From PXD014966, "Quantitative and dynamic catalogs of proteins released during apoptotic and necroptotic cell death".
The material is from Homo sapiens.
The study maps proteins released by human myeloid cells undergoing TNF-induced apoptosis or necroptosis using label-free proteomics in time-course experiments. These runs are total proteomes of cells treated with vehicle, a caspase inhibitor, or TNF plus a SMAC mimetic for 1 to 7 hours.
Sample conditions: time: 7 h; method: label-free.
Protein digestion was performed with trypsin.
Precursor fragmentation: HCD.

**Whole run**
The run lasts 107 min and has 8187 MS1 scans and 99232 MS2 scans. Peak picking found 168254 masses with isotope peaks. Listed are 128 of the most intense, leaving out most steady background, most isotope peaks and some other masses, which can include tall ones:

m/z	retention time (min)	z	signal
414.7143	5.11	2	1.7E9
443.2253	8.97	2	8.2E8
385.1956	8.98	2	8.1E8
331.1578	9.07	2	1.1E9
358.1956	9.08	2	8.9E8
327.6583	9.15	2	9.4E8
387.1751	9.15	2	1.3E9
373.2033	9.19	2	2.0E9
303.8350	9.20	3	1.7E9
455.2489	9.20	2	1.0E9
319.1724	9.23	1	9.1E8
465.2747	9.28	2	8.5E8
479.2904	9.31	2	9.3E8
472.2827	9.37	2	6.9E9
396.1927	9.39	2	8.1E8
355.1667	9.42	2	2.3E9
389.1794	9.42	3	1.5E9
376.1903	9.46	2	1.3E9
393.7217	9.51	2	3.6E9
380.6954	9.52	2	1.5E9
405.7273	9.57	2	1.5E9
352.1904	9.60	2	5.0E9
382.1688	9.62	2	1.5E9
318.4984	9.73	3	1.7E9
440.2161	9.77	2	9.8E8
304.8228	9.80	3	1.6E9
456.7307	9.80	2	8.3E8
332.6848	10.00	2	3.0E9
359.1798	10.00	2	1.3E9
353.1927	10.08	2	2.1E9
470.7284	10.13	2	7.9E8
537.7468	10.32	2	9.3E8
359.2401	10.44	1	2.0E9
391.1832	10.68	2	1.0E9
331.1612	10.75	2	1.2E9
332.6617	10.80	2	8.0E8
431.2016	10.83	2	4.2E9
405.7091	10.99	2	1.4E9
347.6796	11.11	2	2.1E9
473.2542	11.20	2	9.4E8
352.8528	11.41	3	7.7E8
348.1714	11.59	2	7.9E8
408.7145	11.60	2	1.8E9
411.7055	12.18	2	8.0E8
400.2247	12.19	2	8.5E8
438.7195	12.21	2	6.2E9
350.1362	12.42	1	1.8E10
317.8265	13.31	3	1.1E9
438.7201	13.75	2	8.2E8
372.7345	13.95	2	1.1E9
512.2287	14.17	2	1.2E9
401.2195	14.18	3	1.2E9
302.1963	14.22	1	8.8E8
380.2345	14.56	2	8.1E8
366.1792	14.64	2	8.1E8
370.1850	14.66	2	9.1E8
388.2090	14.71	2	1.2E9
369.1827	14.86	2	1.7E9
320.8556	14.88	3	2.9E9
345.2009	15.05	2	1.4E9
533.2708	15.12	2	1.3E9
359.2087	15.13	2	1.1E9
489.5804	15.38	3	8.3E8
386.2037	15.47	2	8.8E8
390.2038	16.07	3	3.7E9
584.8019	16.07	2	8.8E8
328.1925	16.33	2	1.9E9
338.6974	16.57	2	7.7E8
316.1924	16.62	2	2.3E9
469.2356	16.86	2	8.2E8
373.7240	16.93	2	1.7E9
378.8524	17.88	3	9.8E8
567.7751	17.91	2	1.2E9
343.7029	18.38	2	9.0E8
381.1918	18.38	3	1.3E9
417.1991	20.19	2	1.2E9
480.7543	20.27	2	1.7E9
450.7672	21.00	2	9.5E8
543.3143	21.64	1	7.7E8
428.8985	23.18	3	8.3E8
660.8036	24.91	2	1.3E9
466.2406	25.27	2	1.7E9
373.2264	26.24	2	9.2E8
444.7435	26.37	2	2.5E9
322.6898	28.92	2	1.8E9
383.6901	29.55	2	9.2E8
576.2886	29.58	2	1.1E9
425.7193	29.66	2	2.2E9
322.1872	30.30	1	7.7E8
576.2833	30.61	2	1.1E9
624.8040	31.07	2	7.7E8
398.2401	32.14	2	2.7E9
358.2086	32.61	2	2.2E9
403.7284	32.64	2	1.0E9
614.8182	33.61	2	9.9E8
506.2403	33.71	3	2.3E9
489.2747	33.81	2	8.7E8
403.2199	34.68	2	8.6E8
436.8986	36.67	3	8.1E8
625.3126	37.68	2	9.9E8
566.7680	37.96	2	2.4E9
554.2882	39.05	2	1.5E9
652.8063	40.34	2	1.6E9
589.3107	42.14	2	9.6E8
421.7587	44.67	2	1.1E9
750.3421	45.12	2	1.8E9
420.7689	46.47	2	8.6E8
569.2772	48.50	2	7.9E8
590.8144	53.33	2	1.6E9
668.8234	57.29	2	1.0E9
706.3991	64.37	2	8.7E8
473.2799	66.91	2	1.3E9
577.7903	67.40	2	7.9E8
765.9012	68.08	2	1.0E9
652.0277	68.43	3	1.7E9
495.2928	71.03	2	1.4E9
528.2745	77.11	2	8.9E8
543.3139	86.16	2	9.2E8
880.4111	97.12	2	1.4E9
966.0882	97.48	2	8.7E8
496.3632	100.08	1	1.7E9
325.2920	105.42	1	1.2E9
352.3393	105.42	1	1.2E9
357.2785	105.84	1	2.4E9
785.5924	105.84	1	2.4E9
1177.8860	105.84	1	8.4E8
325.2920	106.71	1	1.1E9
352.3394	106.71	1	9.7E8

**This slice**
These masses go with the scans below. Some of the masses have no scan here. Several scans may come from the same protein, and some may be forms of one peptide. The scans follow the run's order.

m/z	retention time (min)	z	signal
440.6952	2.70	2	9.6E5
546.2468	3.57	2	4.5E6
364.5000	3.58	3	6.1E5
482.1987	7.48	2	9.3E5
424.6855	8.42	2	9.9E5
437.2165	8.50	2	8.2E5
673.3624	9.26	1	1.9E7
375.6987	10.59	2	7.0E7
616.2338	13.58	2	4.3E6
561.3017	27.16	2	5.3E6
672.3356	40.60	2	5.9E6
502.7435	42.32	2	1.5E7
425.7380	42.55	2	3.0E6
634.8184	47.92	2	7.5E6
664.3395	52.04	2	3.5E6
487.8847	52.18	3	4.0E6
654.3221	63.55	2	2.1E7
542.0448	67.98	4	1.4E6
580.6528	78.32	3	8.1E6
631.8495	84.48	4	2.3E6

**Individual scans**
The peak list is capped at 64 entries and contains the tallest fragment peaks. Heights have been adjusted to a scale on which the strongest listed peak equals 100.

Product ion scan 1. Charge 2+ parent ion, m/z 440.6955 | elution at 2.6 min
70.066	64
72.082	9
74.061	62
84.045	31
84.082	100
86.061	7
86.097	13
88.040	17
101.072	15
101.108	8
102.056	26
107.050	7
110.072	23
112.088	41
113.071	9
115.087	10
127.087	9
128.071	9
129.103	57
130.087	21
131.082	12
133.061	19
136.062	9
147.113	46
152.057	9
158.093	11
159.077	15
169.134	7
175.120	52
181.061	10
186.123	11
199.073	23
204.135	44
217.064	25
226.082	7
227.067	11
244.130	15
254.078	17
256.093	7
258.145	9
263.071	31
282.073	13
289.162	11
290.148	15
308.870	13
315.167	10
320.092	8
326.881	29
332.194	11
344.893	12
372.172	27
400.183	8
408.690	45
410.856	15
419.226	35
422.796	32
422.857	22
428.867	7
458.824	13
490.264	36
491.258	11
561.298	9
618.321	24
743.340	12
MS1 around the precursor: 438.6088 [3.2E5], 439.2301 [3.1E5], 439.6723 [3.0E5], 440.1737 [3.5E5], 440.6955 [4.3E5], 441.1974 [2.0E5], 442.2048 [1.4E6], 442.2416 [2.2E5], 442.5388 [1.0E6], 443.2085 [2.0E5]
Putative IDs:
* M[Oxidation]DGAASQGK | secure
From: GTP-binding protein Rheb (RHEB, Q15382)
Identified fragments: 147.113 y1 | 204.135 y2 | 332.194 y3 | 419.226 y4 | 490.264 y5 | 561.298 y6 | 618.321 y7 | 263.071 b2 | 320.092 b3 | 129.103 y1-H2O | 130.087 y1-NH3 | 186.123 y2-H2O | 315.167 y3-NH3 | 199.073 b2-CH4SO | 256.093 b3-CH4SO | 84.045 Q-NH3 immonium | 84.082 K-NH3 immonium | 88.040 D immonium | 101.072 Q immonium | 101.108 K immonium

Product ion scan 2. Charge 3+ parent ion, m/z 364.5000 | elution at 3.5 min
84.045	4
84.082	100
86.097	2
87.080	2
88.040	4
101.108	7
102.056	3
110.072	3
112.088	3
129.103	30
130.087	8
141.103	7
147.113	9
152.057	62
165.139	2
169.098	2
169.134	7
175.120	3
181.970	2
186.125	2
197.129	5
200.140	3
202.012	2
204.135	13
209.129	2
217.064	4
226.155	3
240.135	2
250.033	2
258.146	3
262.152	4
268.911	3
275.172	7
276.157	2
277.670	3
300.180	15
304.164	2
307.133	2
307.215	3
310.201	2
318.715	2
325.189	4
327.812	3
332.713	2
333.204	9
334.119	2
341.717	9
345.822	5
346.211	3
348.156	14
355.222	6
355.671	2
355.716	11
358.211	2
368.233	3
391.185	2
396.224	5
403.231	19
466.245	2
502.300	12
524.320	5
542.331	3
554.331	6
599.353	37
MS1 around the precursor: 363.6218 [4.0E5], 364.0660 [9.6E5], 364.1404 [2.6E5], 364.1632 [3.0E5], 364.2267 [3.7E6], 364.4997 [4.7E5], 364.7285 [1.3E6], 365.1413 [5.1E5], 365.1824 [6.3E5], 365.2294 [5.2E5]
Putative IDs:
* KAEEGDADEK | probable
From: 17S U2 SnRNP complex component HTATSF1 (HTATSF1, O43719)
Identified fragments: 147.113 y1 | 276.157 y2 | 391.185 y3 | 200.140 b2 | 129.103 y1-H2O | 130.087 y1-NH3 | 258.146 y2-H2O | 307.133 b6-NH3++ | 101.108 a1 | 84.045 E-H2O immonium | 84.082 K-NH3 immonium | 88.040 D immonium | 102.056 E immonium

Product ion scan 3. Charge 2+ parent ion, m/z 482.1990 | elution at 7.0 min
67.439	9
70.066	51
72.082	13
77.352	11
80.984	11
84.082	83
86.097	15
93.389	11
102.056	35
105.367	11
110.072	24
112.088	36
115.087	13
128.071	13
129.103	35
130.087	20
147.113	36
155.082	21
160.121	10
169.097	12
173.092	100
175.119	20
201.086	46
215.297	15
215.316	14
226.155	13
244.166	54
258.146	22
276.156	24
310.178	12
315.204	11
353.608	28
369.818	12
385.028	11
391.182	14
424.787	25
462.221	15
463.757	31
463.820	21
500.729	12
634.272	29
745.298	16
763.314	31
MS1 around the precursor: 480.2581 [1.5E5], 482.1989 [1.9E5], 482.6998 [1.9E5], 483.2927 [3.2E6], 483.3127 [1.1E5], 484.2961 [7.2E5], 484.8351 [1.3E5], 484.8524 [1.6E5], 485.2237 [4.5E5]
Compared with scan 2, the neutral mass is about 128.09 Da lighter. The peaks in common include scan 2's y1, y2 and y3.
Putative IDs:
* AEEGDADEK | secure
From: 17S U2 SnRNP complex component HTATSF1 (HTATSF1, O43719)
Identified fragments: 147.113 y1 | 276.156 y2 | 391.182 y3 | 462.221 y4 | 634.272 y6 | 763.314 y7 | 201.086 b2 | 129.103 y1-H2O | 130.087 y1-NH3 | 258.146 y2-H2O | 745.298 y7-H2O | 173.092 a2 | 84.082 K-NH3 immonium | 102.056 E immonium

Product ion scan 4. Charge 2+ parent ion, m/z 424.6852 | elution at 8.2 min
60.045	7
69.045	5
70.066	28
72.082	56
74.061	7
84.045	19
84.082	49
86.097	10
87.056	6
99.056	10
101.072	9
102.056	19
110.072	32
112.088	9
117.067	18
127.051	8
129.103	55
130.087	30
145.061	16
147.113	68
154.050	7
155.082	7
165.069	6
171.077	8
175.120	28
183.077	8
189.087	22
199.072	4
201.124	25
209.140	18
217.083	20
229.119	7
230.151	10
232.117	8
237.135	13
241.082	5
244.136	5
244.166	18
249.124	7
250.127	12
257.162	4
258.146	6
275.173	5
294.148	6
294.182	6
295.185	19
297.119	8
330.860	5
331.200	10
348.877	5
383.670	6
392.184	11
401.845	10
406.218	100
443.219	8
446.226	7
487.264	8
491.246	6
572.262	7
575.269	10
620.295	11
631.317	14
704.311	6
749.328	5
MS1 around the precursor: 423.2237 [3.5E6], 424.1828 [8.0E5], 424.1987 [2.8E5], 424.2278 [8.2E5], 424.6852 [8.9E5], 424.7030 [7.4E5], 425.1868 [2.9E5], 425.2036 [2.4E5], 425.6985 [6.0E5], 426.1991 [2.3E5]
Putative IDs:
* GSEEDSPK | secure
From: 17S U2 SnRNP complex component HTATSF1 (HTATSF1, O43719)
Identified fragments: 147.113 y1 | 244.166 y2 | 331.200 y3 | 446.226 y4 | 575.269 y5 | 704.311 y6 | 145.061 b2 | 129.103 y1-H2O | 130.087 y1-NH3 | 127.051 b2-H2O | 117.067 a2 | 60.045 S immonium | 70.066 P immonium | 84.045 E-H2O immonium | 84.082 K-NH3 immonium | 102.056 E immonium

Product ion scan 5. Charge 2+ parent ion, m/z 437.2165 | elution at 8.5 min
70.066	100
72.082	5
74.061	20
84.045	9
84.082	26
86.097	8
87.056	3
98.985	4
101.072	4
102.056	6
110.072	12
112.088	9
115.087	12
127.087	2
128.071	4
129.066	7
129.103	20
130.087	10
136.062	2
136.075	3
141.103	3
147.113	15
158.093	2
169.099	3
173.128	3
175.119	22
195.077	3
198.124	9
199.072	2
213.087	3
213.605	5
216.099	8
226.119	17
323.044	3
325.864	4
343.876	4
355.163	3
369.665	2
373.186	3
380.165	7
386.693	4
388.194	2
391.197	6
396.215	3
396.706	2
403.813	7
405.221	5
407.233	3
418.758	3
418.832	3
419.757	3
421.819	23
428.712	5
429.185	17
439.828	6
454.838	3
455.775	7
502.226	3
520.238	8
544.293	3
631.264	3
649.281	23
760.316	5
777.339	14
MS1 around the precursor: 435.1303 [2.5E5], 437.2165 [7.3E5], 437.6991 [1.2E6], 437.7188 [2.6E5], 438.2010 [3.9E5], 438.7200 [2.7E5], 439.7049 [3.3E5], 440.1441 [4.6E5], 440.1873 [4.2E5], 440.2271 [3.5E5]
Putative IDs:
* TNNHM[Oxidation]LK | secure
From: Serine/threonine-protein kinase PRP4 homolog (PRP4K, Q13523)
Identified fragments: 147.113 y1 | 407.233 y3 | 544.293 y4 | 386.693 y6++ | 216.099 b2 | 129.103 y1-H2O | 130.087 y1-NH3 | 199.072 b2-NH3 | 355.163 b6-H2O++ | 74.061 a1 | 405.221 precursor-CH4SO++ | 84.082 K-NH3 immonium | 86.097 L/I immonium | 87.056 N immonium | 110.072 H immonium

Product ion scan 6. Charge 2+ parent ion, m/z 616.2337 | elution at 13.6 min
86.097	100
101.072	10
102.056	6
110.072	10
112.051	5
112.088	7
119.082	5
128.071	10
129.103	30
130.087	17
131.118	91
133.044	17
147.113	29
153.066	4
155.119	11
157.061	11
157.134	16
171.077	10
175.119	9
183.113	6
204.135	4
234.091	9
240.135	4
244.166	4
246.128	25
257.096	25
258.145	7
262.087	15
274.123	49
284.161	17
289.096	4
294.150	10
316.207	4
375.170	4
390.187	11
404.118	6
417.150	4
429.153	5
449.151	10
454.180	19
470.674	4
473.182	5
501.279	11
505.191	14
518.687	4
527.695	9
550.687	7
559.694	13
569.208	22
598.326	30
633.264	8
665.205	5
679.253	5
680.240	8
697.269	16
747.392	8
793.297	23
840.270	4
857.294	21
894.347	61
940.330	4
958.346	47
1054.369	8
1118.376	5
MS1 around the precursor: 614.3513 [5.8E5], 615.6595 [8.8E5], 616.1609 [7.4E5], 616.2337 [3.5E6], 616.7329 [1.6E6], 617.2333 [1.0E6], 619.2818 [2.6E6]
Putative IDs:
* LC[Carbamidomethyl]TC[Carbamidomethyl]QDC[Carbamidomethyl]M[Oxidation]K | secure
From: Putative E3 ubiquitin-protein ligase UBR7 (UBR7, Q8N806)
Identified fragments: 147.113 y1 | 294.150 y2 | 454.180 y3 | 569.208 y4 | 697.269 y5 | 857.294 y6 | 429.153 y6++ | 958.346 y7 | 1118.376 y8 | 559.694 y8++ | 274.123 b2 | 375.170 b3 | 129.103 y1-H2O | 130.087 y1-NH3 | 633.264 y5-CH4SO | 679.253 y5-H2O | 680.240 y5-NH3 | 793.297 y6-CH4SO | 840.270 y6-NH3 | 894.347 y7-CH4SO | 940.330 y7-H2O | 470.674 y7-H2O++ | 527.695 y8-CH4SO++ | 550.687 y8-H2O++ | 246.128 a2 | 234.091 internal C[Carbamidomethyl]T-CO | 262.087 internal C[Carbamidomethyl]T | 289.096 internal C[Carbamidomethyl]Q | 86.097 L/I immonium | 101.072 Q immonium | 133.044 C(cam) immonium

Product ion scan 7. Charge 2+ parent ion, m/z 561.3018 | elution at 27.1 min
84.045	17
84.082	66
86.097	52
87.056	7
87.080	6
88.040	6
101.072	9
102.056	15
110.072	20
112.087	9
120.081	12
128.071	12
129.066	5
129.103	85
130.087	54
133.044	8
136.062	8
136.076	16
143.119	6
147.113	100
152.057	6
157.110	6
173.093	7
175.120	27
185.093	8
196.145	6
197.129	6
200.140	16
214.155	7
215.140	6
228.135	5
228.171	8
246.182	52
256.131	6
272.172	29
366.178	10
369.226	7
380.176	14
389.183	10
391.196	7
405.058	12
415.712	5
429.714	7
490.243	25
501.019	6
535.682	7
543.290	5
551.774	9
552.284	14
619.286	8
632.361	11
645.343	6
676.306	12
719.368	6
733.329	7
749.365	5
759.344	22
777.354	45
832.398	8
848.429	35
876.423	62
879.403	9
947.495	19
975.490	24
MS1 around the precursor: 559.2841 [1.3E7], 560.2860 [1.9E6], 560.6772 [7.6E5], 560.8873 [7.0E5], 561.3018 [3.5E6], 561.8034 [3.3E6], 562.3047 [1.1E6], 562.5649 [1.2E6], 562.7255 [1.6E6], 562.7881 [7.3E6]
Putative IDs:
* RFADEGTVVK | secure
From: Putative E3 ubiquitin-protein ligase UBR7 (UBR7, Q8N806)
Identified fragments: 147.113 y1 | 246.182 y2 | 632.361 y6 | 490.243 b4 | 619.286 b5 | 676.306 b6 | 777.354 b7 | 389.183 b7++ | 876.423 b8 | 975.490 b9 | 129.103 y1-H2O | 130.087 y1-NH3 | 228.171 y2-H2O | 947.495 y9-H2O | 759.344 b7-H2O | 380.176 b7-H2O++ | 429.714 b8-H2O++ | 749.365 a7 | 848.429 a8 | 84.045 E-H2O immonium | 84.082 K-NH3 immonium | 88.040 D immonium | 102.056 E immonium | 112.087 R-NH3 immonium | 120.081 F immonium

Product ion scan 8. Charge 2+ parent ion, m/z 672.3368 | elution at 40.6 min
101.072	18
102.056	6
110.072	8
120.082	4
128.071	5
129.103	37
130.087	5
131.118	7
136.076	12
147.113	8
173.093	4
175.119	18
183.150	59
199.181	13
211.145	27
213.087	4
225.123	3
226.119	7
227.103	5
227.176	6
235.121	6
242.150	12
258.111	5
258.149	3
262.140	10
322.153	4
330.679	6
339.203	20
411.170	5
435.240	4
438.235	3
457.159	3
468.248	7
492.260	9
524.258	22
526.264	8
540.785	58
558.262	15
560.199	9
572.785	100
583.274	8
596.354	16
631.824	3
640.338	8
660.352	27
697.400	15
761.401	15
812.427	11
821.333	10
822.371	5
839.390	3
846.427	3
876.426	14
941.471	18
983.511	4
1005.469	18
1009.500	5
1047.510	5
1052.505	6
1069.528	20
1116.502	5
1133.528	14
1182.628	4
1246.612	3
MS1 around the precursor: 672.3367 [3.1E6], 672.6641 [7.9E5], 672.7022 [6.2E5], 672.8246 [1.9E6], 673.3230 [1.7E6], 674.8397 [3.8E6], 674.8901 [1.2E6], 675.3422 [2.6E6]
Putative IDs:
* PLQEDTPQLM[Oxidation]R | secure
From: Ras association domain-containing protein 2 (RASSF2, P50749)
Identified fragments: 175.119 y1 | 322.153 y2 | 435.240 y3 | 660.352 y5 | 330.679 y5++ | 761.401 y6 | 876.426 y7 | 1005.469 y8 | 1133.528 y9 | 1246.612 y10 | 211.145 b2 | 339.203 b3 | 468.248 b4 | 583.274 b5 | 596.354 y5-CH4SO | 697.400 y6-CH4SO | 812.427 y7-CH4SO | 941.471 y8-CH4SO | 1069.528 y9-CH4SO | 1116.502 y9-NH3 | 558.262 y9-H2O++ | 183.150 a2 | 640.338 precursor-CH4SO++ | 101.072 Q immonium | 102.056 E immonium

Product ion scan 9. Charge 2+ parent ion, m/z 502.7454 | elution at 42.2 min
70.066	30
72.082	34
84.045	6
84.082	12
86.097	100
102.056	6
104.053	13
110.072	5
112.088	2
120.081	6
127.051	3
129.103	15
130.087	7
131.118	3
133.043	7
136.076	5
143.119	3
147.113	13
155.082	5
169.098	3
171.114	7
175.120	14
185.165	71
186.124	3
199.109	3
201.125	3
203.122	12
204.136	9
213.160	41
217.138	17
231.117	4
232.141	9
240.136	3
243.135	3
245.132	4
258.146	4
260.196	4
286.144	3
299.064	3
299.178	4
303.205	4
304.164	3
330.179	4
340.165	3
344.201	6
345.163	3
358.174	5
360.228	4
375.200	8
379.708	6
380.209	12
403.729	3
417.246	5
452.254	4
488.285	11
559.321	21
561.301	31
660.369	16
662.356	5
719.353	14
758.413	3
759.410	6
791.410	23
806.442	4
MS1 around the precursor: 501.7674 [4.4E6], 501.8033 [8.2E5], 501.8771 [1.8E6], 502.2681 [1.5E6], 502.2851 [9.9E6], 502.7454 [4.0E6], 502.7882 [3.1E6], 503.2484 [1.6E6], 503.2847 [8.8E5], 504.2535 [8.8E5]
Putative IDs:
* GDLC[Carbamidomethyl]ALAER | secure
From: Biogenesis of lysosome-related organelles complex 1 subunit 3 (BLOC1S3, Q6QNY0)
Identified fragments: 175.120 y1 | 304.164 y2 | 375.200 y3 | 488.285 y4 | 559.321 y5 | 719.353 y6 | 286.144 b3 | 358.174 y3-NH3 | 258.146 a3 | 345.163 internal LC[Carbamidomethyl]A | 84.045 E-H2O immonium | 86.097 L/I immonium | 102.056 E immonium | 112.088 R-NH3 immonium | 133.043 C(cam) immonium
Probably mixed in: VIMVGSGGVGK (2+, m/z 502.29): 147.113 y1 | 204.136 y2 | 213.160 b2 | 303.205 y3 | 344.201 b3 | 360.228 y4 | 417.246 y5 | 561.301 y7 | 660.369 y8 | 791.410 y9

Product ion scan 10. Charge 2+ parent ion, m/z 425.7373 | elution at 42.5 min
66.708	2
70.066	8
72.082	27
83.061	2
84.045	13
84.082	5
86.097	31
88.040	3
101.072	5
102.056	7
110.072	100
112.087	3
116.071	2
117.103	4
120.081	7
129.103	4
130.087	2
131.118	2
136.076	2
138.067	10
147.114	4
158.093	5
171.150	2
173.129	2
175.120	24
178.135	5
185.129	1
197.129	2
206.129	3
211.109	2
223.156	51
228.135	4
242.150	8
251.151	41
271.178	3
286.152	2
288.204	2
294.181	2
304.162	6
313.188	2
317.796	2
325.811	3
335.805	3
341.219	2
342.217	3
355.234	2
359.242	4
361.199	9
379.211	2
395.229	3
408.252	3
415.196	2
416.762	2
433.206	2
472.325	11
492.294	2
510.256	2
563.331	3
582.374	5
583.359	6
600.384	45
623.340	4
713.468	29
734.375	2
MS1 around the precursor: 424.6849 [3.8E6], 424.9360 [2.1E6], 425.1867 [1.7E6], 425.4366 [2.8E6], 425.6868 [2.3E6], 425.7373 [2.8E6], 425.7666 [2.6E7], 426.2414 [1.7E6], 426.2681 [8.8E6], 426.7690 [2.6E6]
Putative IDs:
* VQIDTFK | secure
From: Alpha-globin transcription factor CP2 (TFCP2, Q12800) (or a close relative)
Identified fragments: 147.114 y1 | 294.181 y2 | 395.229 y3 | 510.256 y4 | 623.340 y5 | 228.135 b2 | 341.219 b3 | 129.103 y1-H2O | 130.087 y1-NH3 | 734.375 y6-NH3 | 211.109 b2-NH3 | 72.082 V immonium | 84.045 Q-NH3 immonium | 84.082 K-NH3 immonium | 86.097 L/I immonium | 88.040 D immonium | 101.072 Q immonium | 120.081 F immonium

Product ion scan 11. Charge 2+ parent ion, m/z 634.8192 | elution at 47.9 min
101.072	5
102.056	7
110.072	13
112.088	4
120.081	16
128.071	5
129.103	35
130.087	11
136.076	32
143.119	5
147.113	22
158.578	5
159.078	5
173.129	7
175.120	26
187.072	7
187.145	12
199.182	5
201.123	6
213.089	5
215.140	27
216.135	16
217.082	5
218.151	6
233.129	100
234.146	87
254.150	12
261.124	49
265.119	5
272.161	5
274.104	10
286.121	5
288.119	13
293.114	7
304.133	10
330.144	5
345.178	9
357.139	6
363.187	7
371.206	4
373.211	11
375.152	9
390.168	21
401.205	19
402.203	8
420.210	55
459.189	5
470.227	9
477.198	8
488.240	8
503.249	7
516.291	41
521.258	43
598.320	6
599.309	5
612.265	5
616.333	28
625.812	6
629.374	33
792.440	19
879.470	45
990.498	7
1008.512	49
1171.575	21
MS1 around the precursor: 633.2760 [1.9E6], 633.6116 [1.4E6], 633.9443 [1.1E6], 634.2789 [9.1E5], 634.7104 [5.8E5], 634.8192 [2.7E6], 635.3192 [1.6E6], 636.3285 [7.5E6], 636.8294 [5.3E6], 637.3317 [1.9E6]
Putative IDs:
* PYESYIGANVR | secure
From: Vacuolar protein sorting-associated protein 26A (VPS26A, O75436)
Identified fragments: 175.120 y1 | 516.291 y5 | 629.374 y6 | 792.440 y7 | 879.470 y8 | 1008.512 y9 | 1171.575 y10 | 261.124 b2 | 390.168 b3 | 477.198 b4 | 371.206 y3-NH3 | 990.498 y9-H2O | 459.189 b4-H2O | 233.129 a2 | 625.812 precursor-H2O++ | 217.082 internal ES | 265.119 internal YE-CO | 293.114 internal YE | 102.056 E immonium | 112.088 R-NH3 immonium | 136.076 Y immonium

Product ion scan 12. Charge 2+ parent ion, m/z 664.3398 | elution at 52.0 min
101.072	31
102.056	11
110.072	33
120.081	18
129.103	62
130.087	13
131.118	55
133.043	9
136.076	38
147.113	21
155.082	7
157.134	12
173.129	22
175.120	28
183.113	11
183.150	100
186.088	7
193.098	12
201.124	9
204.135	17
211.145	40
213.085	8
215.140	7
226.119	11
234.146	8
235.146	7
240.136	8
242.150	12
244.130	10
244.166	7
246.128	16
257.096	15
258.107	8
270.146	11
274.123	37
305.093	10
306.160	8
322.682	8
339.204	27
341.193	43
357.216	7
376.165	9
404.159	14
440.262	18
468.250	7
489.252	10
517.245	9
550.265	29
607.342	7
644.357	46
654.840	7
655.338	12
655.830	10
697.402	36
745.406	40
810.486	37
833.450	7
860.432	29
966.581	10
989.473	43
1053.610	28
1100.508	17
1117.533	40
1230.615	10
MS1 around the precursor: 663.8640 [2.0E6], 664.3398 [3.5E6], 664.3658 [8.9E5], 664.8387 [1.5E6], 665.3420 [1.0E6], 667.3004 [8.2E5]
Against scan 8, this peptide measures about 15.99 Da lighter. Shared peaks include that scan's b2, b3, b4 and y1. Moved by the same mass, divided by the ion's charge: scan 8's y2 to 306.160, y5 to 644.357, y5++ to 322.682, y6 to 745.406, y7 to 860.432.
Putative IDs:
* PLQEDTPQLMR | secure
From: Ras association domain-containing protein 2 (RASSF2, P50749)
Identified fragments: 175.120 y1 | 306.160 y2 | 644.357 y5 | 322.682 y5++ | 745.406 y6 | 860.432 y7 | 989.473 y8 | 1117.533 y9 | 1230.615 y10 | 211.145 b2 | 339.204 b3 | 468.250 b4 | 1100.508 y9-NH3 | 550.265 y9-H2O++ | 183.150 a2 | 655.338 precursor-H2O++ | 655.830 precursor-NH3++ | 101.072 Q immonium | 102.056 E immonium

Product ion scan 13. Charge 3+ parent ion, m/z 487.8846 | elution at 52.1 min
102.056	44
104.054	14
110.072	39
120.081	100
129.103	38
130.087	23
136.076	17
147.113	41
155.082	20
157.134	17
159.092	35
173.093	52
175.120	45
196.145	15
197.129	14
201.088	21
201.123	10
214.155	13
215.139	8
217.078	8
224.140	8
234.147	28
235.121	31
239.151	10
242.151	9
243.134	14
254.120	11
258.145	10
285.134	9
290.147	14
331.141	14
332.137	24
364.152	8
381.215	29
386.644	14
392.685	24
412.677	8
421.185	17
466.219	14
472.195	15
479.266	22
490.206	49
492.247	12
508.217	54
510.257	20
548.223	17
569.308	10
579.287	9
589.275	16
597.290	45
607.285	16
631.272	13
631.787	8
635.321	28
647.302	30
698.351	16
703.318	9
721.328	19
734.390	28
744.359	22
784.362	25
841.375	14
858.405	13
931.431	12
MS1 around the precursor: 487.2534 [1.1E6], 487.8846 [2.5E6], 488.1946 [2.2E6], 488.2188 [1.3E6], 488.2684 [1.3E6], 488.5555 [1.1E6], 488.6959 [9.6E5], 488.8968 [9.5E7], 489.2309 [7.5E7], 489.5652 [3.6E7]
Putative IDs:
* AESGWFHVEEDR | secure
From: 17S U2 SnRNP complex component HTATSF1 (HTATSF1, O43719)
Identified fragments: 175.120 y1 | 290.147 y2 | 647.302 y5 | 784.362 y6 | 392.685 y6++ | 931.431 y7 | 466.219 y7++ | 201.088 b2 | 173.093 a2 | 331.141 internal SGW | 102.056 E immonium | 110.072 H immonium | 120.081 F immonium | 159.092 W immonium

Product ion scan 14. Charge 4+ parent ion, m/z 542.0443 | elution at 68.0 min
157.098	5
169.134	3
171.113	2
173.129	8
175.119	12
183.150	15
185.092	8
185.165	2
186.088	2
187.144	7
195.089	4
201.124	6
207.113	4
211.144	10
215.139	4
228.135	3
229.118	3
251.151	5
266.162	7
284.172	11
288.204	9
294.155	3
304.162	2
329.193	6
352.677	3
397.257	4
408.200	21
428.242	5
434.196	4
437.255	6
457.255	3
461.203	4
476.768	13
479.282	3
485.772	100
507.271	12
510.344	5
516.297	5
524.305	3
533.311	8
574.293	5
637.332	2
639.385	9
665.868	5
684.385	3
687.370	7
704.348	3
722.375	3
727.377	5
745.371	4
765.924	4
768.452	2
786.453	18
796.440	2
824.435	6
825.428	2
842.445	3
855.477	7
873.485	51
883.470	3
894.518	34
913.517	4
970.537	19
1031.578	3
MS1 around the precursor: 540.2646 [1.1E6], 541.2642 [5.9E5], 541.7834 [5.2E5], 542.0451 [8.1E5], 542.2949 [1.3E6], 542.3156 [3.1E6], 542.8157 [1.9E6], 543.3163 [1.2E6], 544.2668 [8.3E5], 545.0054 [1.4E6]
Putative IDs:
* HGVNVQSIADIHPIQVQPGR | secure
From: Phosphorylase b kinase regulatory subunit alpha, liver isoform (PHKA2, P46019)
Identified fragments: 175.119 y1 | 329.193 y3 | 457.255 y4 | 684.385 y6 | 894.518 y8 | 1031.578 y9 | 516.297 y9++ | 665.868 y12++ | 765.924 y14++ | 195.089 b2 | 294.155 b3 | 408.200 b4 | 507.271 b5 | 704.348 b7-H2O | 352.677 b7-H2O++ | 266.162 a3
Probably mixed in: LPSFELLHK (2+, m/z 542.31): 211.144 b2 | 284.172 y2 | 397.257 y3 | 510.344 y4 | 574.293 b5 | 639.385 y5 | 687.370 b6 | 786.453 y6 | 873.485 y7 | 970.537 y8

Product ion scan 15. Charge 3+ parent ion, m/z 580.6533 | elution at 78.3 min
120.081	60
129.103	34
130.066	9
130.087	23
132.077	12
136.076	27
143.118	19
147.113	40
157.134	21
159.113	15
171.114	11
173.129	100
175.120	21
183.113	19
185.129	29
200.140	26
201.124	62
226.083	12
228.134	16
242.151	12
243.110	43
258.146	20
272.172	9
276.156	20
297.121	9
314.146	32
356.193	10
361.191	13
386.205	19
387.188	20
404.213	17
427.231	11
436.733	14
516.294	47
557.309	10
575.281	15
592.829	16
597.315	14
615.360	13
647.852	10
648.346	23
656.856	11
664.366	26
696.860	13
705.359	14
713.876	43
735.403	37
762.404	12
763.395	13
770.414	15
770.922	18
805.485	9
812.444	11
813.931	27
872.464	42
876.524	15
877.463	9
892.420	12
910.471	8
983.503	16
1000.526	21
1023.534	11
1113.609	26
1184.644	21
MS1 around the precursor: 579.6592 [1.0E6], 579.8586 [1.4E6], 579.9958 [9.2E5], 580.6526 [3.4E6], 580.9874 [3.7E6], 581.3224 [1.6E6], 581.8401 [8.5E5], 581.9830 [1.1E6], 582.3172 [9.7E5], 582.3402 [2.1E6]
Putative IDs:
* ISINQALQHAFIQEK | secure
From: Serine/threonine-protein kinase PRP4 homolog (PRP4K, Q13523)
Identified fragments: 147.113 y1 | 276.156 y2 | 404.213 y3 | 664.366 y5 | 735.403 y6 | 872.464 y7 | 436.733 y7++ | 1000.526 y8 | 1113.609 y9 | 557.309 y9++ | 1184.644 y10 | 592.829 y10++ | 656.856 y11++ | 713.876 y12++ | 770.414 y13++ | 813.931 y14++ | 201.124 b2 | 129.103 y1-H2O | 130.087 y1-NH3 | 258.146 y2-H2O | 130.066 y2-NH3++ | 386.205 y3-H2O | 387.188 y3-NH3 | 983.503 y8-NH3 | 647.852 y11-H2O++ | 648.346 y11-NH3++ | 705.359 y12-NH3++ | 183.113 b2-H2O | 173.129 a2 | 157.134 internal AL-CO | 185.129 internal AL | 200.140 internal IN-CO | 228.134 internal IN | 242.151 internal LQ | 243.110 internal NQ | 314.146 internal NQA | 356.193 internal INQ | 427.231 internal INQA | 120.081 F immonium | 770.922 y13++ isotope

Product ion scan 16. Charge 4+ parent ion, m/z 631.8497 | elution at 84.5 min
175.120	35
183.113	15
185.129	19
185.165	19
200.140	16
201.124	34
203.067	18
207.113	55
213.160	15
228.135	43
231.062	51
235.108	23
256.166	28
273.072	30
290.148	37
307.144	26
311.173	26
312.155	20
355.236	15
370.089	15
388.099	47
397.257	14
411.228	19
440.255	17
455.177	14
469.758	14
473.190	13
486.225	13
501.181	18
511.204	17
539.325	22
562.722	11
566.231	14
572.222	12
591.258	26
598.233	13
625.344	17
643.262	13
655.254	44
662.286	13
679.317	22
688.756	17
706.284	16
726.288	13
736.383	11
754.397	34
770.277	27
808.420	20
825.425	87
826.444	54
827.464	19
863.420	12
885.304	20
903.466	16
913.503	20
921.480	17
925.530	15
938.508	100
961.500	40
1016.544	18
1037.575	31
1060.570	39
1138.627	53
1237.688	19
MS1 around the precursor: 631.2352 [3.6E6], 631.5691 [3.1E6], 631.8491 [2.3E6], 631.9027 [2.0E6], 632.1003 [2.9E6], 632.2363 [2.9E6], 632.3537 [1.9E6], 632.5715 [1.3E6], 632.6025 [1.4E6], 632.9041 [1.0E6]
Putative IDs:
* FSTSVKPDVVVQVTVLAENNHIK | secure
From: Phosphorylase b kinase regulatory subunit alpha, liver isoform (PHKA2, P46019)
Identified fragments: 397.257 y3 | 625.344 y5 | 825.425 y7 | 938.508 y8 | 469.758 y8++ | 1037.575 y9 | 1138.627 y10 | 1237.688 y11 | 235.108 b2 | 961.500 b9 | 1060.570 b10 | 736.383 y6-H2O | 921.480 y8-NH3 | 207.113 a2 | 312.155 internal PDV | 411.228 internal PDVV | 440.255 internal VKPD

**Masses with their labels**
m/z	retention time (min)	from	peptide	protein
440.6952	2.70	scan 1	M[Oxidation]DGAASQGK	RHEB
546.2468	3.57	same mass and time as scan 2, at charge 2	KAEEGDADEK	HTATSF1
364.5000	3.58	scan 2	KAEEGDADEK	HTATSF1
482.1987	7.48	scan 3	AEEGDADEK	HTATSF1
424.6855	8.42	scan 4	GSEEDSPK	HTATSF1
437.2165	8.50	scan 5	TNNHM[Oxidation]LK	PRP4K
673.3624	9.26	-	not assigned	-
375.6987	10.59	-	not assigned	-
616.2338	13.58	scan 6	LC[Carbamidomethyl]TC[Carbamidomethyl]QDC[Carbamidomethyl]M[Oxidation]K	UBR7
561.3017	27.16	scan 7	RFADEGTVVK	UBR7
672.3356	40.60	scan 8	PLQEDTPQLM[Oxidation]R	RASSF2
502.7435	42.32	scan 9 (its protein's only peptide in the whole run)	GDLC[Carbamidomethyl]ALAER	BLOC1S3 (rests on one peptide)
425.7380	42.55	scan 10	VQIDTFK	TFCP2 (or a close relative)
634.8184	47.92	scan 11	PYESYIGANVR	VPS26A
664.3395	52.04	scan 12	PLQEDTPQLMR	RASSF2
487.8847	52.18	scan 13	AESGWFHVEEDR	HTATSF1
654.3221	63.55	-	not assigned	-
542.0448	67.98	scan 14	HGVNVQSIADIHPIQVQPGR	PHKA2
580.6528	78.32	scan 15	ISINQALQHAFIQEK	PRP4K
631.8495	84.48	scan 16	FSTSVKPDVVVQVTVLAENNHIK	PHKA2

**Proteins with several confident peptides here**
- Scans 2, 3, 4 and 13: 4 peptides of 17S U2 SnRNP complex component HTATSF1 (HTATSF1, O43719). These scans cover residues 120-131, 493-500 and 662-671 of its 755 residues.
- Scans 5 and 15: 2 peptides of Serine/threonine-protein kinase PRP4 homolog (PRP4K, Q13523). These scans cover residues 893-899 and 992-1006 of its 1007 residues.
- Scans 6 and 7: 2 peptides of Putative E3 ubiquitin-protein ligase UBR7 (UBR7, Q8N806). These scans cover residues 313-321 and 389-398 of its 425 residues.
- Scans 14 and 16: 2 peptides of Phosphorylase b kinase regulatory subunit alpha, liver isoform (PHKA2, P46019). These scans cover residues 430-452 and 458-477 of its 1235 residues.